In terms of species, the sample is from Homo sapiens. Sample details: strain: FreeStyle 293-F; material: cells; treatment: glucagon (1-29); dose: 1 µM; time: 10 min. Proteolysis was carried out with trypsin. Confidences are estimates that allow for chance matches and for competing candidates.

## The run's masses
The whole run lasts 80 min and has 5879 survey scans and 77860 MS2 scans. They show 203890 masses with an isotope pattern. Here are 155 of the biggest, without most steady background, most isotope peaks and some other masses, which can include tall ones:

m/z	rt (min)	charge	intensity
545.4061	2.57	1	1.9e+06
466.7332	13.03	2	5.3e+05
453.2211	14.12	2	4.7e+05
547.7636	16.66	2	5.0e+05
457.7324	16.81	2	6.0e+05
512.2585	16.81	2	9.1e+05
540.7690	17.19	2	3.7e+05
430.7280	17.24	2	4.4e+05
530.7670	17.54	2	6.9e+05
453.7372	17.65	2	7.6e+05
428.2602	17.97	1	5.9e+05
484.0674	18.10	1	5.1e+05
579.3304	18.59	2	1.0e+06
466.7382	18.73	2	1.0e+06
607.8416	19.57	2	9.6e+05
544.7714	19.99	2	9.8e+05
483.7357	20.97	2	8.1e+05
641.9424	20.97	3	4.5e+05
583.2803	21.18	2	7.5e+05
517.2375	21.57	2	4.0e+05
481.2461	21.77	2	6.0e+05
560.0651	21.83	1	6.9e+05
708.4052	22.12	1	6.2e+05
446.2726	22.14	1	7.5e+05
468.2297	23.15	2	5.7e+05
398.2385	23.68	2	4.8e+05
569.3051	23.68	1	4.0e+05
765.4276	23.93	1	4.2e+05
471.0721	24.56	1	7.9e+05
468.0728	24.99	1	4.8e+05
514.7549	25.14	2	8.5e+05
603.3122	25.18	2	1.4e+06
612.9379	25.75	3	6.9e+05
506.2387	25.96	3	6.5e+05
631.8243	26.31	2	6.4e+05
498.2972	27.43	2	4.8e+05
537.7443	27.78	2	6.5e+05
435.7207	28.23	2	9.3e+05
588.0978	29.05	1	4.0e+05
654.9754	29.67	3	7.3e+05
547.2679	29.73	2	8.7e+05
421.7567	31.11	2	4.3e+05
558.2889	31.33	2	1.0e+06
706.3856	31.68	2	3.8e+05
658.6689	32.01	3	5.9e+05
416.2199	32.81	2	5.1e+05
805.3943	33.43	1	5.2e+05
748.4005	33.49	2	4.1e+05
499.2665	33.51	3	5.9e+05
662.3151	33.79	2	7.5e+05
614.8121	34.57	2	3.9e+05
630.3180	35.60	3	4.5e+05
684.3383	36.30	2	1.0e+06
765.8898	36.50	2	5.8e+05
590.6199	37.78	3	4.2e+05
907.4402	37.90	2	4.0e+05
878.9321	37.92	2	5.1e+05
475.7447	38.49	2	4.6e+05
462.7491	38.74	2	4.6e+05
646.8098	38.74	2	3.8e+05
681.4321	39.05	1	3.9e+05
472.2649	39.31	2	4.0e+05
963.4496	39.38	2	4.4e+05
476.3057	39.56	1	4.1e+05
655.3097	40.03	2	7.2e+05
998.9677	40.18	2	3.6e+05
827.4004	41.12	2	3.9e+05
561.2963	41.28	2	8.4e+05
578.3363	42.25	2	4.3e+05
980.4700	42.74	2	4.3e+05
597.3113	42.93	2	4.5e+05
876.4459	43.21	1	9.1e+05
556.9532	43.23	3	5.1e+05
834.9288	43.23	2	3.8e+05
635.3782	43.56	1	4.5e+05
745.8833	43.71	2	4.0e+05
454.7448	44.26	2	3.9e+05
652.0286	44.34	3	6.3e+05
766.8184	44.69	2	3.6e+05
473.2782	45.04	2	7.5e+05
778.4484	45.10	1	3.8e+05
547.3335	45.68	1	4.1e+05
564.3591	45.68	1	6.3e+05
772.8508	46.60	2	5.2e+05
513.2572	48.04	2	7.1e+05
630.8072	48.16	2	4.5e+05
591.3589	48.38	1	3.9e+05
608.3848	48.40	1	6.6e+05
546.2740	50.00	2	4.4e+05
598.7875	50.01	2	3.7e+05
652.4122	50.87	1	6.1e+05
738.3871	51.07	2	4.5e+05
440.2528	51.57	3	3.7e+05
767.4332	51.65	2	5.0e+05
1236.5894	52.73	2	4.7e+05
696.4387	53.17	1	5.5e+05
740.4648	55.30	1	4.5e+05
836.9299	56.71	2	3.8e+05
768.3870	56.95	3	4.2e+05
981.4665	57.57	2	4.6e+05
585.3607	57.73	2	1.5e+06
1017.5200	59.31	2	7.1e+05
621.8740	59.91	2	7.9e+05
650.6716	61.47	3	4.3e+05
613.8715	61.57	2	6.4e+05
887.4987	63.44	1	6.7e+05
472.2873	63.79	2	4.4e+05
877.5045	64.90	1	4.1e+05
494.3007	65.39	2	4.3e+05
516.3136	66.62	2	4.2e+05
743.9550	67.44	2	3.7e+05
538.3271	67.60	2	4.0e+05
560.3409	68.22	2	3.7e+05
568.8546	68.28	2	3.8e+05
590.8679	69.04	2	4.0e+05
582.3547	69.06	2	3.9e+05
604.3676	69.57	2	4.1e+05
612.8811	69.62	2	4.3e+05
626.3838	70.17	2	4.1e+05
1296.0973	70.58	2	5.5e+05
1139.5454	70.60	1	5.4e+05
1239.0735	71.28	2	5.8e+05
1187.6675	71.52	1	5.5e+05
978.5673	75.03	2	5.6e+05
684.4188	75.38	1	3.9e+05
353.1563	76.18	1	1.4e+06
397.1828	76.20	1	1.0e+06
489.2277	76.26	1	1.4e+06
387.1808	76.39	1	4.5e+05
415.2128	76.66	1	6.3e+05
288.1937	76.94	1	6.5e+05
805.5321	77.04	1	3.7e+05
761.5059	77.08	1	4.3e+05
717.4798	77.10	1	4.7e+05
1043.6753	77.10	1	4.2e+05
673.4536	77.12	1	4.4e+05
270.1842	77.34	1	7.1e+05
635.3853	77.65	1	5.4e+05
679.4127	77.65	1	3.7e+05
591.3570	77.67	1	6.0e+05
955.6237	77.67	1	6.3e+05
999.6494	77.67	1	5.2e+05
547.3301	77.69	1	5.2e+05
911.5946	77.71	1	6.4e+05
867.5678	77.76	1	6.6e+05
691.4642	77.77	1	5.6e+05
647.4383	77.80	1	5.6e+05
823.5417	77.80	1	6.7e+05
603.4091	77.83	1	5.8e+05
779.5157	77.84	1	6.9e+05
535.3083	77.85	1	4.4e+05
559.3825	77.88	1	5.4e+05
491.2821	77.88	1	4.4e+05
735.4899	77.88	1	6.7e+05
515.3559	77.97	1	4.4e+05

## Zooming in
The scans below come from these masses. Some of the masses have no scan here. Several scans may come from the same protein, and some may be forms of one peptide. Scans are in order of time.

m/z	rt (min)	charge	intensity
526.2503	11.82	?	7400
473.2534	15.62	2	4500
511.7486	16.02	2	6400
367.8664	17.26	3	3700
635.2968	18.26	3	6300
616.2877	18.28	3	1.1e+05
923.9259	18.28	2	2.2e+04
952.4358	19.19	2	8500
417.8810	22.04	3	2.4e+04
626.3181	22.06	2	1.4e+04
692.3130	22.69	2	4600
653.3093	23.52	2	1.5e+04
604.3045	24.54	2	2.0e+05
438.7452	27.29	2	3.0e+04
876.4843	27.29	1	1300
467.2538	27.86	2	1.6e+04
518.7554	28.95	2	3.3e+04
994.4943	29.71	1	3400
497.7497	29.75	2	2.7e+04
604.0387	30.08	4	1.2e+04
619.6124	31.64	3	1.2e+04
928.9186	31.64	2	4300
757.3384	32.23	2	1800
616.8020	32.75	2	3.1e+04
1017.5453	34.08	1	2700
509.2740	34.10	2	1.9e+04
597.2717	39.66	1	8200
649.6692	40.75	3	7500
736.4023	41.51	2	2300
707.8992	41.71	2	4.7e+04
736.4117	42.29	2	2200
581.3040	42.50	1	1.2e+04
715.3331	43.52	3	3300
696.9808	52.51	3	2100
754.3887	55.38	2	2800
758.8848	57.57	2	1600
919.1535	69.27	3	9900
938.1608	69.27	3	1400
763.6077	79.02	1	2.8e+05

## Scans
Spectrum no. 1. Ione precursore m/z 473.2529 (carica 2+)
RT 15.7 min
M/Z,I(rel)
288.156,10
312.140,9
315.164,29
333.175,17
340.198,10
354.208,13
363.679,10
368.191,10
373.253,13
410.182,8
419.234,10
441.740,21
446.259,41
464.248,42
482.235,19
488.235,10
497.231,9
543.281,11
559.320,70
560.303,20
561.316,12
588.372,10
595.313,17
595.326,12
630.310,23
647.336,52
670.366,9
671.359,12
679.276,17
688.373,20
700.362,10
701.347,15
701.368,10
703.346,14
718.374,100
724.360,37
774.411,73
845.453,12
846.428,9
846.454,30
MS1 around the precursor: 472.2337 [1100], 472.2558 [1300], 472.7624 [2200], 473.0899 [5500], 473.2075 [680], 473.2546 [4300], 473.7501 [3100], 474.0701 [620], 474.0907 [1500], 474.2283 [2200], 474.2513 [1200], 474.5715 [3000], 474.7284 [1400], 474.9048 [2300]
Identified fragments:
* 333.18 = y2 +E(+57.02)K
* 446.26 = y3 +L
* 560.30 = y4 +N
* 647.34 = y5 +S
* 718.37 = y6 +A
* 315.16 = y2-18
* 543.28 = y4-17
* 630.31 = y5-17
* 700.36 = y6-18
* 701.35 = y6-17
* 368.19 = b4-18
* 482.24 = b5-18
* 595.33 = b6-18
* 464.25 = p-18^2
Peptide call: QVASNLE(+57.02)K, moderate

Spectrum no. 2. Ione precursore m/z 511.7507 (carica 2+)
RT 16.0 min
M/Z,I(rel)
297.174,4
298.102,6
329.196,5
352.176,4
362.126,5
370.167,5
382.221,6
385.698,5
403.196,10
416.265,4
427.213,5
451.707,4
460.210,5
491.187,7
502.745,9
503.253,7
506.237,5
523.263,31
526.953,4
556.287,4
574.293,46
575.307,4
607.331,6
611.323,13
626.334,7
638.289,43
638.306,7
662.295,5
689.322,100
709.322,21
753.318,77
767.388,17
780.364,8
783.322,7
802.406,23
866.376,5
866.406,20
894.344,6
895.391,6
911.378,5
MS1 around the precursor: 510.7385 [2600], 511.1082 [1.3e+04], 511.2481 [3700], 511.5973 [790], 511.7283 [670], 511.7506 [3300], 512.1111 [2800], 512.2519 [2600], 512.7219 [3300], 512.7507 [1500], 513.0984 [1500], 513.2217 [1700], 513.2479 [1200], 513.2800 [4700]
Identified fragments:
* 638.29 = y6
* 753.32 = y7 +D
* 866.41 = y8 +I
* 574.29 = y6-64
* 689.32 = y7-64
* 802.41 = y8-64
* 502.75 = p-18^2
Peptide call: (+57.02)-VIDGATM(+15.99)SR, low

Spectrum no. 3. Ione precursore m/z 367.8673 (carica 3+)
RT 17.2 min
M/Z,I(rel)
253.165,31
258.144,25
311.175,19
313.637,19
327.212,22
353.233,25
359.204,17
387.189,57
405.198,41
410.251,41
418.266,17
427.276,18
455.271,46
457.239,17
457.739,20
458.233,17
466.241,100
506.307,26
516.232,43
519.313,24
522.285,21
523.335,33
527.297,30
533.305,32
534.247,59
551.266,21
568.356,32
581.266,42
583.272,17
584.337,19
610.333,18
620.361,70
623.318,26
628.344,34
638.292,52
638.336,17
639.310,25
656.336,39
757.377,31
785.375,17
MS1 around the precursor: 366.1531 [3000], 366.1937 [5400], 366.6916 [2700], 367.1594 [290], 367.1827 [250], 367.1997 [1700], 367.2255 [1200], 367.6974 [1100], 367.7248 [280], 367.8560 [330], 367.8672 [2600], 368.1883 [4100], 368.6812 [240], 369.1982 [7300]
Identified fragments:
* 405.20 = y3 +EEK
* 534.25 = y4 +E
* 466.24 = y7^2 +RQL
* 327.21 = b2 +(+57.02)-IR
* 455.27 = b3 +Q
* 568.36 = b4 +L
* 258.14 = y2-18
* 387.19 = y3-18
* 516.23 = y4-18
* 757.38 = y6-18
* 457.24 = y7-18^2
* 457.74 = y7-17^2
* 427.28 = a3
Peptide call: (+57.02)-IRQLEEEK, moderate

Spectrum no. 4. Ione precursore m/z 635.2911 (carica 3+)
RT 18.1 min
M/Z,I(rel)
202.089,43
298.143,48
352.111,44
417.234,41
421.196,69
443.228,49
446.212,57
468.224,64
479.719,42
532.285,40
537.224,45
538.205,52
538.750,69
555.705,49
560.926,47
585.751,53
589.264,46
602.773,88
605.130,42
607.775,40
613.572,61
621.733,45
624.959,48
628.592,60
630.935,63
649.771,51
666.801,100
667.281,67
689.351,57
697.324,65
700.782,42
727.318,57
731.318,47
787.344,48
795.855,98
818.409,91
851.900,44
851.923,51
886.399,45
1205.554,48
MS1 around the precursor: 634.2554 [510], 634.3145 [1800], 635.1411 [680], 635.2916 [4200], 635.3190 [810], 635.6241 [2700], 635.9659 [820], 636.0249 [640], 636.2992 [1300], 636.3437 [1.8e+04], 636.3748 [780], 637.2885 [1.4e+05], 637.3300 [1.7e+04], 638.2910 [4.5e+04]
Identified fragments:
* 689.35 = y5
* 818.41 = y6 +E
* 538.75 = y8^2 +EE
* 602.77 = y9^2 +Q
* 666.80 = y10^2 +Q
* 731.32 = y11^2 +E
* 851.90 = y13^2 +LQ
* 443.23 = b4
* 886.40 = y14-18^2
* 298.14 = b3-17
Peptide call: NSLQEQQEEEE(+57.02)EARK, very low or NSLQEQQEEEEE(+57.02)ARK, very low
Localization is not certain.

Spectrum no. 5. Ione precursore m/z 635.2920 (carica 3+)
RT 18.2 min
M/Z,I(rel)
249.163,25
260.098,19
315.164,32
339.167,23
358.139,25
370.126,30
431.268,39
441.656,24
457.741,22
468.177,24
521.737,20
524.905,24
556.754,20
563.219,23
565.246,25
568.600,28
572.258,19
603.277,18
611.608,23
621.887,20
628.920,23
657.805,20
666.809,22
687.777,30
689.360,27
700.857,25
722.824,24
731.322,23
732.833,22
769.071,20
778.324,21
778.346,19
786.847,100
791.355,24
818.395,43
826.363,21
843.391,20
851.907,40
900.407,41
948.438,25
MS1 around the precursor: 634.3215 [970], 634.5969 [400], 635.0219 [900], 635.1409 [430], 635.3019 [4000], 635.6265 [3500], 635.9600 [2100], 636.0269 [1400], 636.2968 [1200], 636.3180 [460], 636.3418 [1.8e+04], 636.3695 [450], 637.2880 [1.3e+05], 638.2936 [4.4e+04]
Identified fragments:
* 689.36 = y5
* 818.40 = y6 +E
* 666.81 = y10^2
* 731.32 = y11^2 +E
* 851.91 = y13^2 +LQ
* 315.16 = b3 +NSL
* 572.26 = b5 +QE
* 657.81 = y10-18^2
* 722.82 = y11-17^2
* 786.85 = y12-17^2
* 843.39 = y13-17^2
Peptide call: NSLQEQQEEEEE(+57.02)ARK, very low or NSLQEQQEEEE(+57.02)EARK, very low
Localization is not certain.

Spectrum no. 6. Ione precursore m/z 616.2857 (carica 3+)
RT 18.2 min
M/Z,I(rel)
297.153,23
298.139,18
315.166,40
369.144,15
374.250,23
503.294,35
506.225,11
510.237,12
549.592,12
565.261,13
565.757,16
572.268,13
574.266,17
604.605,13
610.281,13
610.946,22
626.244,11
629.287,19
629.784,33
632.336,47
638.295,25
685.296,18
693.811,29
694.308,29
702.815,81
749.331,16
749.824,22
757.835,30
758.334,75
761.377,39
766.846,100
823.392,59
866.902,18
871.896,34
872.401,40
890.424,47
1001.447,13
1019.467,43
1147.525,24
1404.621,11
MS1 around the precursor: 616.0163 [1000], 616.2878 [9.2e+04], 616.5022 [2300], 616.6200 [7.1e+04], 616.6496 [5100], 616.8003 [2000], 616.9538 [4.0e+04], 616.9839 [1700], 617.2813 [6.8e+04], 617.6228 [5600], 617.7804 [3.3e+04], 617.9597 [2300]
Identified fragments:
* 374.25 = y3 +ARK
* 503.29 = y4 +E
* 632.34 = y5 +E
* 761.38 = y6 +E
* 890.42 = y7 +E
* 1019.47 = y8 +E
* 510.24 = y8^2
* 1147.53 = y9 +Q
* 574.27 = y9^2
* 638.30 = y10^2 +Q
* 1404.62 = y11 +E
* 702.82 = y11^2
* 766.85 = y12^2 +Q
* 823.39 = y13^2 +L
* 866.90 = y14^2 +S
* 315.17 = b3 +NSL
* 572.27 = b5 +QE
* 872.40 = y7-18
* 1001.45 = y8-18
* 565.26 = y9-18^2
* 565.76 = y9-17^2
* 629.29 = y10-18^2
* 629.78 = y10-17^2
* 693.81 = y11-18^2
* 694.31 = y11-17^2
* 757.84 = y12-18^2
* 758.33 = y12-17^2
* 297.15 = b3-18
* 298.14 = b3-17
* 610.28 = p-18^3
Peptide call: NSLQEQQEEEEEARK, very high

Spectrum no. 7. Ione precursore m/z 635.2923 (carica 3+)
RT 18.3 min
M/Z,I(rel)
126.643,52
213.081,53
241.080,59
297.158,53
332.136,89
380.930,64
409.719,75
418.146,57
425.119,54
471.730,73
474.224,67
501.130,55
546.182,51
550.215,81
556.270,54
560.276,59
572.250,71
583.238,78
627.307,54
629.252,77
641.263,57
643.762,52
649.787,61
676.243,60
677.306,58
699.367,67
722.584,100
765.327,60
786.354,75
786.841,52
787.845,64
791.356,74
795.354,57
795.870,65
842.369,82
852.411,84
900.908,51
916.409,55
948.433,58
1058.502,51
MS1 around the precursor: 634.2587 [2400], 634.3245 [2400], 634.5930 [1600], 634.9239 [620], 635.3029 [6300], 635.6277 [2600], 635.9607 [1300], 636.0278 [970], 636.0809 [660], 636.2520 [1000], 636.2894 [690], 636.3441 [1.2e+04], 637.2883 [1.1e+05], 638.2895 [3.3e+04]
Identified fragments:
* 474.22 = y7^2
* 795.35 = y12^2
* 786.35 = y12-18^2
* 786.84 = y12-17^2
* 297.16 = b3-18
Peptide call: NSLQEQQEEE(+57.02)EEARK, very low or NSLQEQQEEEE(+57.02)EARK, very low or NSLQEQQEEEEE(+57.02)ARK, very low or NSLQEQQEE(+57.02)EEEARK, very low
Localization is not certain.

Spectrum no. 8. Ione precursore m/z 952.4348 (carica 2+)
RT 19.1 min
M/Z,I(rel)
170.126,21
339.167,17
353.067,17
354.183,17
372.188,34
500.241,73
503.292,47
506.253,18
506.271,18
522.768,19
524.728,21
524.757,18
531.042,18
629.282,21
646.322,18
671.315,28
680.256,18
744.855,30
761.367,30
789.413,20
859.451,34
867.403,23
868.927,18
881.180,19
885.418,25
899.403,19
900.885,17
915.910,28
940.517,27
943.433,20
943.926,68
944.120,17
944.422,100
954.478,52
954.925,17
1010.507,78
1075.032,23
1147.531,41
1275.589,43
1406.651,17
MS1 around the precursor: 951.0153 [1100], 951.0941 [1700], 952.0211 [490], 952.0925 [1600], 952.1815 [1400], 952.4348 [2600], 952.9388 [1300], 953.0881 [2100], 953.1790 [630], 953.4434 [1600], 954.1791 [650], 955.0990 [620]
Against scan 6, this peptide measures about 57.02 Da heavier. Recurring here: scan 6's y4, y6 and y9. Shifted by that mass: scan 6's b3 to 372.19, b5 to 629.28.
Identified fragments:
* 503.29 = y4
* 761.37 = y6 +EE
* 1147.53 = y9 +QEE
* 1275.59 = y10 +Q
* 372.19 = b3 +(+57.02)-NSL
* 500.24 = b4 +Q
* 629.28 = b5 +E
* 885.42 = b7 +QQ
* 354.18 = b3-18
* 867.40 = b7-18
* 943.43 = p-18^2
* 943.93 = p-17^2
* 944.42 = p-17^2 isotope
Peptide call: (+57.02)-NSLQEQQEEEEEARK, moderate

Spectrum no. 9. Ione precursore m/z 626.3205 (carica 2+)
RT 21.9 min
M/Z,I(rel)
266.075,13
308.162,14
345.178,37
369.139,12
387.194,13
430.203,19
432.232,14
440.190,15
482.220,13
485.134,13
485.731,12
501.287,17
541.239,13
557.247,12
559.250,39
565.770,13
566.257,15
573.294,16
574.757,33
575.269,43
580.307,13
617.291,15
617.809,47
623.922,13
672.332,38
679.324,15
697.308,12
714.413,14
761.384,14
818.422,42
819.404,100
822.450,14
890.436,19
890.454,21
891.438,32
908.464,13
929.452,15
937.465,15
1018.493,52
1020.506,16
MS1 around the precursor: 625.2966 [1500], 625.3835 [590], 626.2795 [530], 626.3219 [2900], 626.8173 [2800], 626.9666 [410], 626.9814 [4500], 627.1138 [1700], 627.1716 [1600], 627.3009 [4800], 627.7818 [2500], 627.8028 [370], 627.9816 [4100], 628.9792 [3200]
Identified fragments:
* 580.31 = y5
* 822.45 = y7 +EI
* 937.47 = y8 +D
* 430.20 = b4
* 559.25 = b5 +E
* 672.33 = b6 +I
* 819.40 = b7 +F
* 890.44 = b8 +A
* 1018.49 = b9 +Q
* 345.18 = y3-17
* 541.24 = b5-18
* 617.81 = p-17^2
Peptide call: ASRDEIFAQSK, very high

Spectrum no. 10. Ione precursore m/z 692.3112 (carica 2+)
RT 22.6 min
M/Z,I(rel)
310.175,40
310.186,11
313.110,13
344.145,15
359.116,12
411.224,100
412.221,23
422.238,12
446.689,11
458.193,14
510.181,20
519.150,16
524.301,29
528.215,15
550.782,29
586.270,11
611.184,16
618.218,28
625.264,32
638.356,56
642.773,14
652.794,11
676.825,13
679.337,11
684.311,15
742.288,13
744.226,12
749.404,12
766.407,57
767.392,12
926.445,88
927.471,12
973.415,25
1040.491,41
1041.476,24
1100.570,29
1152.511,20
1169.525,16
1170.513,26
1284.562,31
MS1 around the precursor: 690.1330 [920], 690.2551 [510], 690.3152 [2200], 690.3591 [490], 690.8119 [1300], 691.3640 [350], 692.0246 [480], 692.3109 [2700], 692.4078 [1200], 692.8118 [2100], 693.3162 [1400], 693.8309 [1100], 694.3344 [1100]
Identified fragments:
* 310.18 = y2 +YK
* 411.22 = y3 +T
* 524.30 = y4 +I
* 638.36 = y5 +N
* 766.41 = y6 +Q
* 926.45 = y7 +C(+57.02)
* 1040.49 = y8 +N
* 1169.53 = y9 +E
* 1284.56 = y10 +D
* 642.77 = y10^2
* 344.15 = b3 +VDE
* 458.19 = b4 +N
* 618.22 = b5 +C(+57.02)
* 973.42 = b8 +QNI
* 1152.51 = y9-17
* 519.15 = int(DENC(+57.02))
Peptide call: VDENC(+57.02)QNITYK, very high

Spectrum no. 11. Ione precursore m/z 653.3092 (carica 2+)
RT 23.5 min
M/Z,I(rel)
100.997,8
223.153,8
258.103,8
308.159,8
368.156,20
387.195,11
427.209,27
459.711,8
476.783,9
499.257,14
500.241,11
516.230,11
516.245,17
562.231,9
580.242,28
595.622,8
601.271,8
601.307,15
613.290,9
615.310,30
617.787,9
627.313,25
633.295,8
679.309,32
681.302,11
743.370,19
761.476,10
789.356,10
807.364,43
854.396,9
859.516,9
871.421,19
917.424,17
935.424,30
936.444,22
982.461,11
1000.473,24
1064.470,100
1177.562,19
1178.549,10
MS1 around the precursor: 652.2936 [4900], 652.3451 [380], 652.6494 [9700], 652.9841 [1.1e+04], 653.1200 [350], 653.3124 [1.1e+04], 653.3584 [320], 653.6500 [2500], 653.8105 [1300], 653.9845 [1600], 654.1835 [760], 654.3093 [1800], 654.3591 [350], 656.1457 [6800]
Identified fragments:
* 580.24 = y4
* 679.31 = y5 +V
* 807.36 = y6 +Q
* 935.42 = y7 +Q
* 1064.47 = y8 +E
* 1177.56 = y9 +L
* 499.26 = b4
* 627.31 = b5 +Q
* 516.25 = y4-64
* 562.23 = y4-18
* 615.31 = y5-64
* 743.37 = y6-64
* 789.36 = y6-18
* 917.42 = y7-18
* 459.71 = y7-17^2
* 1000.47 = y8-64
Peptide call: (+57.02)-ALEQQVEEM(+15.99)R, moderate

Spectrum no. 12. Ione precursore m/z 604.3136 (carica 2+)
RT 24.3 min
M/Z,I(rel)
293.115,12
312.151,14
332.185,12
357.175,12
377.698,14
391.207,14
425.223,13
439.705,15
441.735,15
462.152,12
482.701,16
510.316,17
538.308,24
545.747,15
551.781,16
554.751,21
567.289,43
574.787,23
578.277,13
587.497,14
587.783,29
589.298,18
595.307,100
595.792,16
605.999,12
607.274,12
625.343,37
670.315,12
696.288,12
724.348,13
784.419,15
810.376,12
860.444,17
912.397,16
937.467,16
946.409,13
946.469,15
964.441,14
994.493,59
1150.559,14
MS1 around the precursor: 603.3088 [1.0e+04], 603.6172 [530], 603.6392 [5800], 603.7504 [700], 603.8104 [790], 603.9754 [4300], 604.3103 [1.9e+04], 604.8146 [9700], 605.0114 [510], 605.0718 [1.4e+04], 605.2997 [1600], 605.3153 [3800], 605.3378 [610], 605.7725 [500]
Identified fragments:
* 670.32 = y6
* 937.47 = y9 +GPI
* 994.49 = y10 +G
* 425.22 = b4
* 538.31 = b5 +I
* 625.34 = b6 +S
* 946.47 = b9 +FSS
* 377.70 = b7-18^2
* 510.32 = a5
* 595.31 = p-18^2
* 595.79 = p-17^2
Peptide call: (+57.02)-RGGPISFSSSR, moderate

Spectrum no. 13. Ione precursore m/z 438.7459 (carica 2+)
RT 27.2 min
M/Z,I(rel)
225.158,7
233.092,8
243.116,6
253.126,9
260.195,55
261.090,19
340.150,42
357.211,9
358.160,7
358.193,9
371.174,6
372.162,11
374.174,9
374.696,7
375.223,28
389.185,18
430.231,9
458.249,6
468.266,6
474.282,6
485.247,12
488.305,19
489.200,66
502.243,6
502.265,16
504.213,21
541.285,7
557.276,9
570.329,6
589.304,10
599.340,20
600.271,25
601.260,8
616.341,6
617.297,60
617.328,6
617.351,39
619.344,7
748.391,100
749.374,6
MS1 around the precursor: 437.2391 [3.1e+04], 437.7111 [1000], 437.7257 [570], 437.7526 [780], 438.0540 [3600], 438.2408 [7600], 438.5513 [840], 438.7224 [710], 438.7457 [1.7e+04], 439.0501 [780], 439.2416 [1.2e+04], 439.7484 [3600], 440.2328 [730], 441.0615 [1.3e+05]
Identified fragments:
* 260.20 = y2 +LK
* 375.22 = y3 +D
* 488.31 = y4 +I
* 617.35 = y5 +E
* 748.39 = y6 +M
* 374.70 = y6^2
* 389.19 = b3 +KME
* 502.27 = b4 +I
* 617.30 = b5 +D
* 357.21 = y3-18
* 358.19 = y3-17
* 599.34 = y5-18
* 243.12 = b2-17
* 371.17 = b3-18
* 372.16 = b3-17
* 485.25 = b4-17
* 600.27 = b5-17
* 589.30 = a5
* 430.23 = p-17^2
* 261.09 = int(ME)
* 340.15 = int(EID-18)
* 358.16 = int(EID)
* 374.17 = int(MEI)
* 489.20 = int(MEID)
Peptide call: KMEIDLK, very high

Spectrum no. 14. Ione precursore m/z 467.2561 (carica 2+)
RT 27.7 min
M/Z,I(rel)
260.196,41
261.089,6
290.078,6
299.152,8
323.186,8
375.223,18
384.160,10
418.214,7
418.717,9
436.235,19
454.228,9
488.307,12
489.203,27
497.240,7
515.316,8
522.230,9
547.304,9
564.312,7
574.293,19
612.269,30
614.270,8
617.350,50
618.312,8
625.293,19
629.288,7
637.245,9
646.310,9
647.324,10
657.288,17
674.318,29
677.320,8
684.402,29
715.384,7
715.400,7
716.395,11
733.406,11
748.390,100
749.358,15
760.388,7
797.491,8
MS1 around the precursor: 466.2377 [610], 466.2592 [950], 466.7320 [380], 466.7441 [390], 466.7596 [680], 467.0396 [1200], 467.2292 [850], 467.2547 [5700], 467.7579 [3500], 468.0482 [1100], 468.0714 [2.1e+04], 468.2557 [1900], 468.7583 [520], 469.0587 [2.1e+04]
Against scan 13, the neutral mass is about 57.02 Da heavier. The peaks in common include scan 13's y2, y3, y4, y5 and y6. Shifted by that mass: scan 13's b5 to 674.32.
Identified fragments:
* 260.20 = y2 +LK
* 375.22 = y3 +D
* 488.31 = y4 +I
* 617.35 = y5 +E
* 748.39 = y6 +M
* 674.32 = b5
* 299.15 = b2-18
* 657.29 = b5-17
* 418.21 = a3
* 261.09 = int(ME)
* 489.20 = int(MEID)
Peptide call: (+57.02)-KMEIDLK, high

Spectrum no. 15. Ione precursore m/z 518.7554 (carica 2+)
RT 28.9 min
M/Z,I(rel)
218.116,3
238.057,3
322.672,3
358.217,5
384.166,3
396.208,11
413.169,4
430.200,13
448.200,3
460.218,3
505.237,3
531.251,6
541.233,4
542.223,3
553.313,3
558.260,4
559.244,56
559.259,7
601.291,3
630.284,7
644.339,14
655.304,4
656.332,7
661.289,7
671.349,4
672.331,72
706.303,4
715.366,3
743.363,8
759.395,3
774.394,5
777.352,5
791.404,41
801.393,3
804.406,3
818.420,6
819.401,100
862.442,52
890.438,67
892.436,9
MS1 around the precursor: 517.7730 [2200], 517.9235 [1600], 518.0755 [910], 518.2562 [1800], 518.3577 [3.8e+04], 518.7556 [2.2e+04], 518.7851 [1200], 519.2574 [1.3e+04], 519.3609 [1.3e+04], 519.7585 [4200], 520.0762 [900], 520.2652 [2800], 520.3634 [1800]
Compared with scan 9, the neutral mass is about 215.13 Da lighter. The peaks in common include that scan's b4, b5, b6, b7 and b8.
Identified fragments:
* 218.12 = y2 +AQ
* 430.20 = b4
* 559.24 = b5 +E
* 672.33 = b6 +I
* 819.40 = b7 +F
* 890.44 = b8 +A
* 541.23 = b5-18
* 542.22 = b5-17
* 655.30 = b6-17
* 801.39 = b7-18
* 531.25 = a5
* 644.34 = a6
* 791.40 = a7
* 862.44 = a8
Peptide call: ASRDEIFAQ, very high

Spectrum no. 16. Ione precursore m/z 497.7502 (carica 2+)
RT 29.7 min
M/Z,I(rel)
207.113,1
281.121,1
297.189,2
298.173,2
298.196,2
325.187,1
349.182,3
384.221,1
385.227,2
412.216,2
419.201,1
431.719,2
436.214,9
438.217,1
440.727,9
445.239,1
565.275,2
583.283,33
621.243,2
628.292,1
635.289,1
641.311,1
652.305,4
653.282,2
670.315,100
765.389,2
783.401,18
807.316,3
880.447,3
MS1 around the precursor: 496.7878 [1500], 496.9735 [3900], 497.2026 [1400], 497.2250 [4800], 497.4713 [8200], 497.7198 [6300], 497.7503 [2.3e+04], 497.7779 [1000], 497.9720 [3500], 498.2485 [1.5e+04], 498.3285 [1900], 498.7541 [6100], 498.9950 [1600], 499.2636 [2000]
Identified fragments:
* 349.18 = y3 +SSR
* 436.21 = y4 +S
* 583.28 = y5 +F
* 670.32 = y6 +S
* 783.40 = y7 +I
* 880.45 = y8 +P
* 440.73 = y8^2
* 325.19 = b4
* 412.22 = b5 +S
* 565.28 = y5-18
* 652.31 = y6-18
* 653.28 = y6-17
* 765.39 = y7-18
* 431.72 = y8-18^2
* 384.22 = a5
* 298.17 = int(PIS)
Peptide call: GGPISFSSSR, very high

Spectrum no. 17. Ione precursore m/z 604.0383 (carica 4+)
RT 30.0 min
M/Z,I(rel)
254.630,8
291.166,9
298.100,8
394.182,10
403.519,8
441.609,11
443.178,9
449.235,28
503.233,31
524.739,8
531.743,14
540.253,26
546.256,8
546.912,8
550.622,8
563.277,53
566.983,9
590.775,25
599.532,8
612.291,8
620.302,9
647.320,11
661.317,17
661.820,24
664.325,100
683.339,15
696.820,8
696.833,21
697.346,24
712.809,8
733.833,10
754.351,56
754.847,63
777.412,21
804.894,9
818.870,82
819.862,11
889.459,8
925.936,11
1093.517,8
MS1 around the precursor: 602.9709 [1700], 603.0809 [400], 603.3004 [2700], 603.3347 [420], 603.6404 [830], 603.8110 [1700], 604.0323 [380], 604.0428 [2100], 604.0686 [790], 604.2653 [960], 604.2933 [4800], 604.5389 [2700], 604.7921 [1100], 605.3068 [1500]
Identified fragments:
* 291.17 = y3 +SGK
* 449.24 = y5 +SA
* 563.28 = y6 +N
* 664.33 = y7 +T
* 777.41 = y8 +I
* 540.25 = b8^2
* 403.52 = b9^3 +E
* 661.32 = b10^2 +L
* 696.83 = b11^2 +A
* 754.35 = b12^2 +D
* 503.23 = b12^3
* 818.87 = b13^2 +E
* 546.26 = b13^3
* 925.94 = b15^2 +IT
* 531.74 = b8-17^2
* 599.53 = p-18^4
* 661.82 = b10^2 isotope
* 754.85 = b12^2 isotope
Peptide call: RH(+57.02)AEQERDELADEITNSASGK, very low or RHAEQE(+57.02)RDELADEITNSASGK, very low or RHAE(+57.02)QERDELADEITNSASGK, very low or (+57.02)-RHAEQERDELADEITNSASGK, very low
Localization is not certain.

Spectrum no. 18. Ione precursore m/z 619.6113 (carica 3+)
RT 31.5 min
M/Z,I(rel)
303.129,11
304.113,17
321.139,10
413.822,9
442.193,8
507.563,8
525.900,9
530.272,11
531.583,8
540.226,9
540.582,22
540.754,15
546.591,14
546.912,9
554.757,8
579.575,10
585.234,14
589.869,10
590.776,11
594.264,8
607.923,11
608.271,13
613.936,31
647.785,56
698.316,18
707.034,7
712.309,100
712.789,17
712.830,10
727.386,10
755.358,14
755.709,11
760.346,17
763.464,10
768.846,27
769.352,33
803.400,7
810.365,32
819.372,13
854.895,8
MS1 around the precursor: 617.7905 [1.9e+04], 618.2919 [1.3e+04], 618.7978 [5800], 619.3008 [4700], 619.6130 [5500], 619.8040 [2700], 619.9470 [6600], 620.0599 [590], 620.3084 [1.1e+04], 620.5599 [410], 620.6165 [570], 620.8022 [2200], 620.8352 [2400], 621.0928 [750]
Identified fragments:
* 321.14 = y3 +TNS
* 760.35 = y13^2
* 554.76 = b9^2
* 647.79 = b11^2 +AD
* 712.31 = b12^2 +E
* 768.85 = b13^2 +I
* 819.37 = b14^2 +T
* 303.13 = y3-18
* 304.11 = y3-17
* 810.37 = b14-18^2
* 613.94 = p-17^3
* 769.35 = b13^2 isotope
Peptide call: HAEQERDELADEITNS, high

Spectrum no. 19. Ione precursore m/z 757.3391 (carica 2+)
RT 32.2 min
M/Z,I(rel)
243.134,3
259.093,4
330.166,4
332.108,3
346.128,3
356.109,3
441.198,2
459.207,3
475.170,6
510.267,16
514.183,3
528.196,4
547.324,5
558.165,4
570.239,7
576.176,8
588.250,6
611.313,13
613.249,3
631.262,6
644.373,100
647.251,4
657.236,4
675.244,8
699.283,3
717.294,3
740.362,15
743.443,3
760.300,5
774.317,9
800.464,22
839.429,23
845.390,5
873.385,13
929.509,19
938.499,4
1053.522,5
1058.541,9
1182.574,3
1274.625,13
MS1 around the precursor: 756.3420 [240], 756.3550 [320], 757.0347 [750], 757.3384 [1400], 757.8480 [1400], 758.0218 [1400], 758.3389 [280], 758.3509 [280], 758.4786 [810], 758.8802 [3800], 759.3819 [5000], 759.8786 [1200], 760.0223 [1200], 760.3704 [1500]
Identified fragments:
* 510.27 = y5
* 611.31 = y6 +T
* 740.36 = y7 +E
* 839.43 = y8 +V
* 938.50 = y9 +V
* 1053.52 = y10 +D
* 1182.57 = y11 +E
* 332.11 = b3 +DSE
* 576.18 = b5 +ED
* 675.24 = b6 +V
* 774.32 = b7 +V
* 558.17 = b5-18
* 657.24 = b6-18
* 647.25 = a6
* 330.17 = int(VET)
Peptide call: DSEEDVVETPAVSH, very high

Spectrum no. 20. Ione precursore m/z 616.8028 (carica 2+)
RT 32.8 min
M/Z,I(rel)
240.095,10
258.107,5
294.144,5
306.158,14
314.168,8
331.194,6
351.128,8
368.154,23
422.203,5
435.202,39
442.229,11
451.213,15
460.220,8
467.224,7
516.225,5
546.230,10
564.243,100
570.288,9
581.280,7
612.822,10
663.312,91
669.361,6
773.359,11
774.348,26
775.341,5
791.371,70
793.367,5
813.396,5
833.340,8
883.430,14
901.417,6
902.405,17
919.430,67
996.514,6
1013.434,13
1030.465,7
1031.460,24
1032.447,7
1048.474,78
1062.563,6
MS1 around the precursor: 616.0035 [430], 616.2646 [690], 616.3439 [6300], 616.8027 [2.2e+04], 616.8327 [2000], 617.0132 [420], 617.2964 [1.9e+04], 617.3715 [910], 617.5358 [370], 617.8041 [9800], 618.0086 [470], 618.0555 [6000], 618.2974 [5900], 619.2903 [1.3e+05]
Identified fragments:
* 306.16 = y2 +MR
* 435.20 = y3 +E
* 564.24 = y4 +E
* 663.31 = y5 +V
* 791.37 = y6 +Q
* 919.43 = y7 +Q
* 460.22 = y7^2
* 1048.47 = y8 +E
* 581.28 = y9^2 +L
* 314.17 = b3 +ALE
* 442.23 = b4 +Q
* 570.29 = b5 +Q
* 669.36 = b6 +V
* 546.23 = y4-18
* 773.36 = y6-18
* 774.35 = y6-17
* 901.42 = y7-18
* 902.41 = y7-17
* 451.21 = y7-18^2
* 1030.47 = y8-18
* 516.23 = y8-17^2
* 240.10 = int(EQ-18)
* 258.11 = int(EQ)
Peptide call: ALEQQVEEMR, very high

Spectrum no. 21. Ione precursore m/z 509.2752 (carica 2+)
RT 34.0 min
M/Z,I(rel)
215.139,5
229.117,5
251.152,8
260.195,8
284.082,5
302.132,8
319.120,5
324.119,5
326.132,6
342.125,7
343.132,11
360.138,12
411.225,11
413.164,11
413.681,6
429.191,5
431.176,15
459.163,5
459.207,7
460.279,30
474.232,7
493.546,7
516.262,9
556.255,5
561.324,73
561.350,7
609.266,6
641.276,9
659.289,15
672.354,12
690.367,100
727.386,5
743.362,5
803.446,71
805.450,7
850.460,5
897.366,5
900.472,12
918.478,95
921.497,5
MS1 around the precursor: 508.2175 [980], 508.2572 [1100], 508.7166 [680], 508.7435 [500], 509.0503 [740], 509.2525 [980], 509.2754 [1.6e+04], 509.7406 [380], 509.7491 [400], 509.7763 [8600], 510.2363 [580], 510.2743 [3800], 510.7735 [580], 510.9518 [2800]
Identified fragments:
* 260.20 = y2 +LK
* 460.28 = y4 +EA
* 561.32 = y5 +T
* 690.37 = y6 +E
* 803.45 = y7 +I
* 918.48 = y8 +D
* 672.35 = y6-18
* 900.47 = y8-18
* 229.12 = int(DI)
* 360.14 = int(ETE)
* 431.18 = int(ETEA)
* 459.21 = int(DIET)
Peptide call: VDIETEALK, very high

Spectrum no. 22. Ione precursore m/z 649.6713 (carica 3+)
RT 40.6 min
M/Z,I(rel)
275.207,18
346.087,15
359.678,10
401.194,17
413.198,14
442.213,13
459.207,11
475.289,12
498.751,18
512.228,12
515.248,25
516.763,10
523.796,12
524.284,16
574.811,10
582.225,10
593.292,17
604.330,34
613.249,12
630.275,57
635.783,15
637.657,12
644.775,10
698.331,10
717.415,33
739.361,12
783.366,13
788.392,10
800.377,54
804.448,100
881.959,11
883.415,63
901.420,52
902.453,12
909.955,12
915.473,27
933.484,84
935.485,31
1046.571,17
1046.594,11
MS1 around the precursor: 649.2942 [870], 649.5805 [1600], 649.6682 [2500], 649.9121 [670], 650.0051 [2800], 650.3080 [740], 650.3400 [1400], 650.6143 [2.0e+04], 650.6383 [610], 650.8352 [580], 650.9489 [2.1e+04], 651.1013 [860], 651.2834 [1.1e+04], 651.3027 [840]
Identified fragments:
* 275.21 = y2 +KK
* 475.29 = y4 +EA
* 604.33 = y5 +E
* 717.42 = y6 +L
* 804.45 = y7 +S
* 933.48 = y8 +E
* 1046.57 = y9 +I
* 523.80 = y9^2
* 515.25 = b4
* 630.28 = b5 +D
* 800.38 = b7 +LG
* 901.42 = b8 +T
* 915.47 = y8-18
* 613.25 = b5-17
* 783.37 = b7-17
* 883.42 = b8-18
* 442.21 = b8-18^2
* 498.75 = b9-18^2
* 346.09 = int(DDD)
* 459.21 = int(ESLE)
Peptide call: (+57.02)-KVDDDLGTIESLEEAKK, low or KVD(+57.02)DDLGTIESLEEAKK, very low or KVDD(+57.02)DLGTIESLEEAKK, very low
Localization is not certain.

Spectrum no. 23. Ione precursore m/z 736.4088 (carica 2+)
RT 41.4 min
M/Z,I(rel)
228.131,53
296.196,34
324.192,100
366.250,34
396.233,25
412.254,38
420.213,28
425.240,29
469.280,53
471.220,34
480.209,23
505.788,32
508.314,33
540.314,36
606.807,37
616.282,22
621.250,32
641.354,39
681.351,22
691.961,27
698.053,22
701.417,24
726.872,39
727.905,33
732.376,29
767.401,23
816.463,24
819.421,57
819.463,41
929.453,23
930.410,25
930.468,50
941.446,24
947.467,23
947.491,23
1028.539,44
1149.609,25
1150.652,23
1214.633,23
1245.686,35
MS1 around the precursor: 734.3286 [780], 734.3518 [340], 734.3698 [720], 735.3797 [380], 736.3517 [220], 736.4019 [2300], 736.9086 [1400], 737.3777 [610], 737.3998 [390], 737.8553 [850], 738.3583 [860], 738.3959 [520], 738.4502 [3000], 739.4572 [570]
Identified fragments:
* 420.21 = y3 +D(+57.02)TK
* 732.38 = y6 +QLA
* 819.42 = y7 +S
* 947.49 = y8 +Q
* 228.13 = b2 +QV
* 412.25 = b4 +LA
* 929.45 = y8-18
* 930.47 = y8-17
* 324.19 = b3-17
* 508.31 = b5-17
* 727.91 = p-17^2
Peptide call: QVLALQSQLAD(+57.02)TK, moderate

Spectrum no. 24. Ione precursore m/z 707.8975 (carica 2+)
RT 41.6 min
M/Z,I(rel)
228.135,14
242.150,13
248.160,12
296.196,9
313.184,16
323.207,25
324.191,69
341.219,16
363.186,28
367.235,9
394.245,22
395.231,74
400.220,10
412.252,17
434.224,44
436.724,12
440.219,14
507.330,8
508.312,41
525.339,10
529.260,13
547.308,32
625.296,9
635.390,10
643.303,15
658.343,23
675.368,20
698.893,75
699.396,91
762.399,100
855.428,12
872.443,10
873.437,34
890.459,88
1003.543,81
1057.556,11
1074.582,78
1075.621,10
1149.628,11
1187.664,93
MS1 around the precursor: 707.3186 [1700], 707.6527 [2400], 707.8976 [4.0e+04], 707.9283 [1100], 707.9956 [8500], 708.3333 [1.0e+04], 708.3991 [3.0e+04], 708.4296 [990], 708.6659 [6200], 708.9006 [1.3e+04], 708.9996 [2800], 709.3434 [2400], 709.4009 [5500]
Identified fragments:
* 248.16 = y2 +TK
* 363.19 = y3 +D
* 434.22 = y4 +A
* 547.31 = y5 +L
* 675.37 = y6 +Q
* 762.40 = y7 +S
* 890.46 = y8 +Q
* 1003.54 = y9 +L
* 1074.58 = y10 +A
* 1187.66 = y11 +L
* 228.14 = b2 +QV
* 341.22 = b3 +L
* 412.25 = b4 +A
* 525.34 = b5 +L
* 658.34 = y6-17
* 872.44 = y8-18
* 873.44 = y8-17
* 436.72 = y8-18^2
* 1057.56 = y10-17
* 323.21 = b3-18
* 324.19 = b3-17
* 394.25 = b4-18
* 395.23 = b4-17
* 507.33 = b5-18
* 508.31 = b5-17
* 635.39 = b6-18
* 1149.63 = b11-18
* 698.89 = p-18^2
* 242.15 = int(LQ)
* 313.18 = int(ALQ)
* 400.22 = int(ALQS)
* 699.40 = p-18^2 isotope
Peptide call: QVLALQSQLADTK, very high

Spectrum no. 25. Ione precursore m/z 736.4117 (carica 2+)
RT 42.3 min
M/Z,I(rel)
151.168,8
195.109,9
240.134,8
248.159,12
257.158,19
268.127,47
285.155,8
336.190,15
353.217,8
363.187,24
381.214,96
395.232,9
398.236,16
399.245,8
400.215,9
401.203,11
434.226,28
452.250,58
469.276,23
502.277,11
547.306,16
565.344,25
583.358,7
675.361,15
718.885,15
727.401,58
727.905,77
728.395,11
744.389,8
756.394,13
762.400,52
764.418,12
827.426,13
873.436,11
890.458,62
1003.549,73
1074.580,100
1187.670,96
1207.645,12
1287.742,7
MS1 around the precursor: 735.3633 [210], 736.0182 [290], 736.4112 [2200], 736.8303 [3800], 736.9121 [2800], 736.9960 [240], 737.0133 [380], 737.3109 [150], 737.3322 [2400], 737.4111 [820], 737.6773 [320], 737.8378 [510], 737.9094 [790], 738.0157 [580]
Identified fragments: none made
Peptide call: unidentified

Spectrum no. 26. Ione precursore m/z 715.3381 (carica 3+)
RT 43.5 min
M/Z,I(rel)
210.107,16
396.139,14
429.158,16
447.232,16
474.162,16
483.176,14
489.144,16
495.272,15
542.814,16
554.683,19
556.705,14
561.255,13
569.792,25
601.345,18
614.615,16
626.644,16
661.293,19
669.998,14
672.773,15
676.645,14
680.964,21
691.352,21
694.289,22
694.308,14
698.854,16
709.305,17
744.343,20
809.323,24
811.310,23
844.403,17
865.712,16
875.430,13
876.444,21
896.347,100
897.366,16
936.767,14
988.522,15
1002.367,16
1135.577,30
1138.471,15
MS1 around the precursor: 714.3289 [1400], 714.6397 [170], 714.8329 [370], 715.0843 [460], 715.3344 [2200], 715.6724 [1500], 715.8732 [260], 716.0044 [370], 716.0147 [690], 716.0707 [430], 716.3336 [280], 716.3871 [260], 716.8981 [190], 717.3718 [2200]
Identified fragments:
* 694.29 = y6
* 809.32 = y7 +D
* 896.35 = y8 +S
* 1138.47 = y10 +EL
* 447.23 = b8^2
* 1135.58 = b10 +LE
* 561.26 = y5-18
* 661.29 = y12-17^2
* 210.11 = b3-17^2
* 875.43 = b8-18
* 988.52 = b9-18
Peptide call: (+57.02)-QLHLEGASLELSDDDTESK, very low or QLH(+57.02)LEGASLELSDDDTESK, very low
Localization is not certain.

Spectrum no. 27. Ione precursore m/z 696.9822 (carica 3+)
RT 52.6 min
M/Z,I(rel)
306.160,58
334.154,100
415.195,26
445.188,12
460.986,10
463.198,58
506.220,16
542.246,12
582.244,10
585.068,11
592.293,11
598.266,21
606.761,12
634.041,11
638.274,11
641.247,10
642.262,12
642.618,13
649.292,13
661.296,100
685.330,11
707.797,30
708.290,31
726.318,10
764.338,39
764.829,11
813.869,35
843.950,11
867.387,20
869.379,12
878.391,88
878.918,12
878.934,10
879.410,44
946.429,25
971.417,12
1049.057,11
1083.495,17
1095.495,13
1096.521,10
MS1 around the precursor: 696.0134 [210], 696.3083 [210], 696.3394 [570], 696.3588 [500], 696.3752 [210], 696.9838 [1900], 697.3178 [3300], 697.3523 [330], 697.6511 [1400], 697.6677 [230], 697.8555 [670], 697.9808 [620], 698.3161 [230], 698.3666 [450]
Identified fragments:
* 661.30 = y6
* 946.43 = y9 +GID
* 1083.50 = y10 +H
* 542.25 = y10^2
* 606.76 = y11^2 +E
* 707.80 = y13^2 +SD
* 764.34 = y14^2 +I
* 878.39 = y16^2 +EV
* 971.42 = y17^2 +W
* 334.15 = b2 +FW
* 463.20 = b3 +E
* 813.87 = b14^2
* 869.38 = y16-18^2
* 445.19 = b3-18
* 306.16 = a2
* 415.20 = int(WEV)
Peptide call: FWEVISDEHGIDPTGSYH, very high

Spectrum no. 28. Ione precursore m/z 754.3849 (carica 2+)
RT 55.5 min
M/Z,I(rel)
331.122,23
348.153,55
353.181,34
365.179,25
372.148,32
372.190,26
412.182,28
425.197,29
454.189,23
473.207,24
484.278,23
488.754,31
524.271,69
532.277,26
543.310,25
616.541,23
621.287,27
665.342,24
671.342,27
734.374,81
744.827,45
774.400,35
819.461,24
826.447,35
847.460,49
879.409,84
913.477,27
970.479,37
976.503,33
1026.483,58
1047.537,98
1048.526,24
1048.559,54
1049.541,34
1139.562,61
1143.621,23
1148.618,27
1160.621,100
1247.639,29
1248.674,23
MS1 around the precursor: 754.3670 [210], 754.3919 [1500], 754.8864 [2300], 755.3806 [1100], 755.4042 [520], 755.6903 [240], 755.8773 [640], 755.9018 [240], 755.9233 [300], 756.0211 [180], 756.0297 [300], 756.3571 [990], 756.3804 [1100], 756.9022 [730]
Identified fragments:
* 348.15 = y3 +SQN
* 532.28 = y5 +AI
* 774.40 = y7 +LE
* 621.29 = b5
* 734.37 = b6 +I
* 847.46 = b7 +L
* 976.50 = b8 +E
* 488.75 = b8^2
* 1047.54 = b9 +A
* 524.27 = b9^2
* 1160.62 = b10 +I
* 1247.64 = b11 +S
* 331.12 = y3-17
* 819.46 = a7
Peptide call: KFESEILEAISQN, very high

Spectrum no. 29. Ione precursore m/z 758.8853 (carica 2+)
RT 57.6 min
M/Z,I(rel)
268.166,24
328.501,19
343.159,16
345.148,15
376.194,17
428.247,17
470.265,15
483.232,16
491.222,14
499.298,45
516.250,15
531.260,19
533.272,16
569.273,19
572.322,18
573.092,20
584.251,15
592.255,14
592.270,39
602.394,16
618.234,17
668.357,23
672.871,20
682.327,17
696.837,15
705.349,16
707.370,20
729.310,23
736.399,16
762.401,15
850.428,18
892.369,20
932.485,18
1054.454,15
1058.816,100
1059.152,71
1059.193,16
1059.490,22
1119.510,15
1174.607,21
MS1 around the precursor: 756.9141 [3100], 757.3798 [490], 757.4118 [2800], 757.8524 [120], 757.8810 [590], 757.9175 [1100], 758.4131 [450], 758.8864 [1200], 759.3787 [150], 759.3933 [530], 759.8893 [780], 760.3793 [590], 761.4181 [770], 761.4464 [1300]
Identified fragments:
* 376.19 = y3 +SNR
* 491.22 = y4 +D
* 592.27 = y5 +T
* 705.35 = y6 +I
* 932.49 = y8 +NL
* 531.26 = y9^2 +E
* 1174.61 = y10 +L
* 343.16 = b3 +NLD
Peptide call: NLDLENLITDSNR, very high

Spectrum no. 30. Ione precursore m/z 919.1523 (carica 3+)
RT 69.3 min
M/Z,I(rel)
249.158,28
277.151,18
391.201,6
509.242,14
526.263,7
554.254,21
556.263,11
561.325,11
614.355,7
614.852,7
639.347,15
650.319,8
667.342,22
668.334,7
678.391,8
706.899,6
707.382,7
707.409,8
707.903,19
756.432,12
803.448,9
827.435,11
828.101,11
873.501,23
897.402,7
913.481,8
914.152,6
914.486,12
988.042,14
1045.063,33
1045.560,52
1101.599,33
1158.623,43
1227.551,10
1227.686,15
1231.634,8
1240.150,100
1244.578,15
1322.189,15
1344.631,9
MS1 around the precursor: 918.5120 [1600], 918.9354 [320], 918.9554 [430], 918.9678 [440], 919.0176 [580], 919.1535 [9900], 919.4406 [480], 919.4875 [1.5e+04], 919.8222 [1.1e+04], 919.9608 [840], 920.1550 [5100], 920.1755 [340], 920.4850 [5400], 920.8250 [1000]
Identified fragments:
* 561.33 = y5
* 803.45 = y7 +IE
* 1227.69 = y11
* 614.36 = y11^2
* 678.39 = y12^2 +K
* 706.90 = y13^2 +G
* 756.43 = y14^2 +V
* 873.50 = y16^2 +AY
* 1045.06 = y19^2 +DDI
* 1101.60 = y20^2 +L
* 1158.62 = y21^2 +N
* 1240.15 = y22^2 +Y
* 277.15 = b2 +LY
* 554.25 = b4 +YN
* 667.34 = b5 +L
* 897.40 = b7 +DD
* 1244.58 = b10 +IAY
* 1231.63 = y22-17^2
* 650.32 = b5-17
* 1227.55 = b10-17
* 249.16 = a2
* 526.26 = a4
* 639.35 = a5
* 913.48 = p-17^3
* 614.85 = y11^2 isotope
* 1045.56 = y19^2 isotope
Peptide call: LYYNLDDIAYVGKPLVDIETEALK, very high

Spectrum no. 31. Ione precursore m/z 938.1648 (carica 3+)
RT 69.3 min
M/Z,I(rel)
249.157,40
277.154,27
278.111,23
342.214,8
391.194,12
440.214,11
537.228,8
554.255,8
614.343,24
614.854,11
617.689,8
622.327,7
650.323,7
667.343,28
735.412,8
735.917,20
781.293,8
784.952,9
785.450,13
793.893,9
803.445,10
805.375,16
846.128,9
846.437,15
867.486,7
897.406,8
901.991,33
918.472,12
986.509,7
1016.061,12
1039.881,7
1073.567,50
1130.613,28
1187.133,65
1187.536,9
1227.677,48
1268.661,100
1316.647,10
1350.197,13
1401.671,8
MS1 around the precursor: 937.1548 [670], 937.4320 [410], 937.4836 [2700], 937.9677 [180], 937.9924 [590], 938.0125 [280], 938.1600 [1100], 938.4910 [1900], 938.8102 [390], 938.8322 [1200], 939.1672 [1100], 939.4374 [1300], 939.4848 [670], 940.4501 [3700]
Against scan 30, the neutral mass is about 57.04 Da heavier. The peaks in common include that scan's b2, b4, b5, b7, y7, y11 and y11^2. Shifted by that mass, divided by the ion's charge: scan 30's y13^2 to 735.41, y14^2 to 784.95, y19^2 to 1073.57, y21^2 to 1187.13, y22^2 to 1268.66.
Identified fragments:
* 803.45 = y7
* 918.47 = y8 +D
* 1130.61 = y10 +LV
* 1227.68 = y11 +P
* 614.34 = y11^2
* 735.41 = y13^2 +GK(+57.02)
* 784.95 = y14^2 +V
* 901.99 = y16^2 +AY
* 1016.06 = y18^2 +DI
* 1073.57 = y19^2 +D
* 1187.13 = y21^2 +NL
* 1268.66 = y22^2 +Y
* 1350.20 = y23^2 +Y
* 277.15 = b2 +LY
* 440.21 = b3 +Y
* 554.26 = b4 +N
* 667.34 = b5 +L
* 897.41 = b7 +DD
* 785.45 = y7-18
* 537.23 = b4-17
* 650.32 = b5-17
* 249.16 = a2
* 278.11 = int(YN)
* 342.21 = int(VGK(+57.02))
* 391.19 = int(YNL)
Peptide call: LYYNLDDIAYVGK(+57.02)PLVDIETEALK, moderate

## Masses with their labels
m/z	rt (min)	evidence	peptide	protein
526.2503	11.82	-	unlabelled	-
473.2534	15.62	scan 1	QVASNLE(+57.02)K (uncertain)	MYH10, if the peptide is right
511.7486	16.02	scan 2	(+57.02)-VIDGATM(+15.99)SR (only a guess)	DBT, if the peptide is right
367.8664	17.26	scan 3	(+57.02)-IRQLEEEK (uncertain)	MYH10, if the peptide is right
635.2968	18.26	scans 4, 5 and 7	NSLQEQQEEEE(+57.02)EARK (only a guess)	MYH10, if the peptide is right
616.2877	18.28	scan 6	NSLQEQQEEEEEARK	MYH10
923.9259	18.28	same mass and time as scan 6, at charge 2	NSLQEQQEEEEEARK	MYH10
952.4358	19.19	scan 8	(+57.02)-NSLQEQQEEEEEARK (uncertain)	MYH10, if the peptide is right
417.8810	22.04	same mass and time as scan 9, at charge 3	ASRDEIFAQSK	MYH10
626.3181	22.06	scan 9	ASRDEIFAQSK	MYH10
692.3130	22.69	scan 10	VDENC(+57.02)QNITYK	DBT
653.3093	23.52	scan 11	(+57.02)-ALEQQVEEM(+15.99)R (uncertain)	MYH10, if the peptide is right
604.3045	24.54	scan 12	(+57.02)-RGGPISFSSSR (uncertain)	MYH10, if the peptide is right
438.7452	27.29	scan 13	KMEIDLK	MYH10
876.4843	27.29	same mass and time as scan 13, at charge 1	KMEIDLK	MYH10
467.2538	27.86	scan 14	(+57.02)-KMEIDLK	MYH10
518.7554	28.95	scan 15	ASRDEIFAQ	MYH10
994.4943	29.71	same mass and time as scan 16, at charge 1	GGPISFSSSR	MYH10
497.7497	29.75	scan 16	GGPISFSSSR	MYH10
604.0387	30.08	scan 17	RH(+57.02)AEQERDELADEITNSASGK (only a guess)	MYH10, if the peptide is right
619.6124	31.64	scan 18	HAEQERDELADEITNS	MYH10
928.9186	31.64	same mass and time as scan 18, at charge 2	HAEQERDELADEITNS	MYH10
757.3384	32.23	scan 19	DSEEDVVETPAVSH	DBT
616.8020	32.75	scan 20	ALEQQVEEMR	MYH10
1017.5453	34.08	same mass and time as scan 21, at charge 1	VDIETEALK	DBT
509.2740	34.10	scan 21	VDIETEALK	DBT
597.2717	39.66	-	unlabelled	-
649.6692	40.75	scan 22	(+57.02)-KVDDDLGTIESLEEAKK (uncertain)	MYH10, if the peptide is right
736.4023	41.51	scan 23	QVLALQSQLAD(+57.02)TK (uncertain)	MYH10, if the peptide is right
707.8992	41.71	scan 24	QVLALQSQLADTK	MYH10
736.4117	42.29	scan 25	unlabelled	-
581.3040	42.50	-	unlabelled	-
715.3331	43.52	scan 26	(+57.02)-QLHLEGASLELSDDDTESK (only a guess)	MYH10, if the peptide is right
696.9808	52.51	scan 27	FWEVISDEHGIDPTGSYH	TUBB2B (or a close relative)
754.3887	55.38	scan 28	KFESEILEAISQN	DHX9
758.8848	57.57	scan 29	NLDLENLITDSNR	COPG2
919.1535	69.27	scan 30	LYYNLDDIAYVGKPLVDIETEALK	DBT
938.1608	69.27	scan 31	LYYNLDDIAYVGK(+57.02)PLVDIETEALK (uncertain)	DBT, if the peptide is right
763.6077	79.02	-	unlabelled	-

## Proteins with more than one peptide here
- Scans 6, 9, 13, 14, 15, 16, 18, 20 and 24: 8 peptides of Myosin-10 (MYH10, P35580). These scans cover residues 1346-1360, 1365-1377, 1536-1545, 1621-1627, 1666-1676, 1705-1720 and 1931-1940 of its 1976 residues. Scans 1, 3, 4, 5, 7, 8, 11, 12, 17, 22, 23 and 26 may belong here too.
- Scans 10, 19, 21 and 30: 4 peptides of Lipoamide acyltransferase component of branched-chain alpha-keto acid dehydrogenase complex, mitochondrial (DBT, P11182). These scans cover residues 121-158 and 329-339 of its 482 residues. Scans 2 and 31 may belong here too.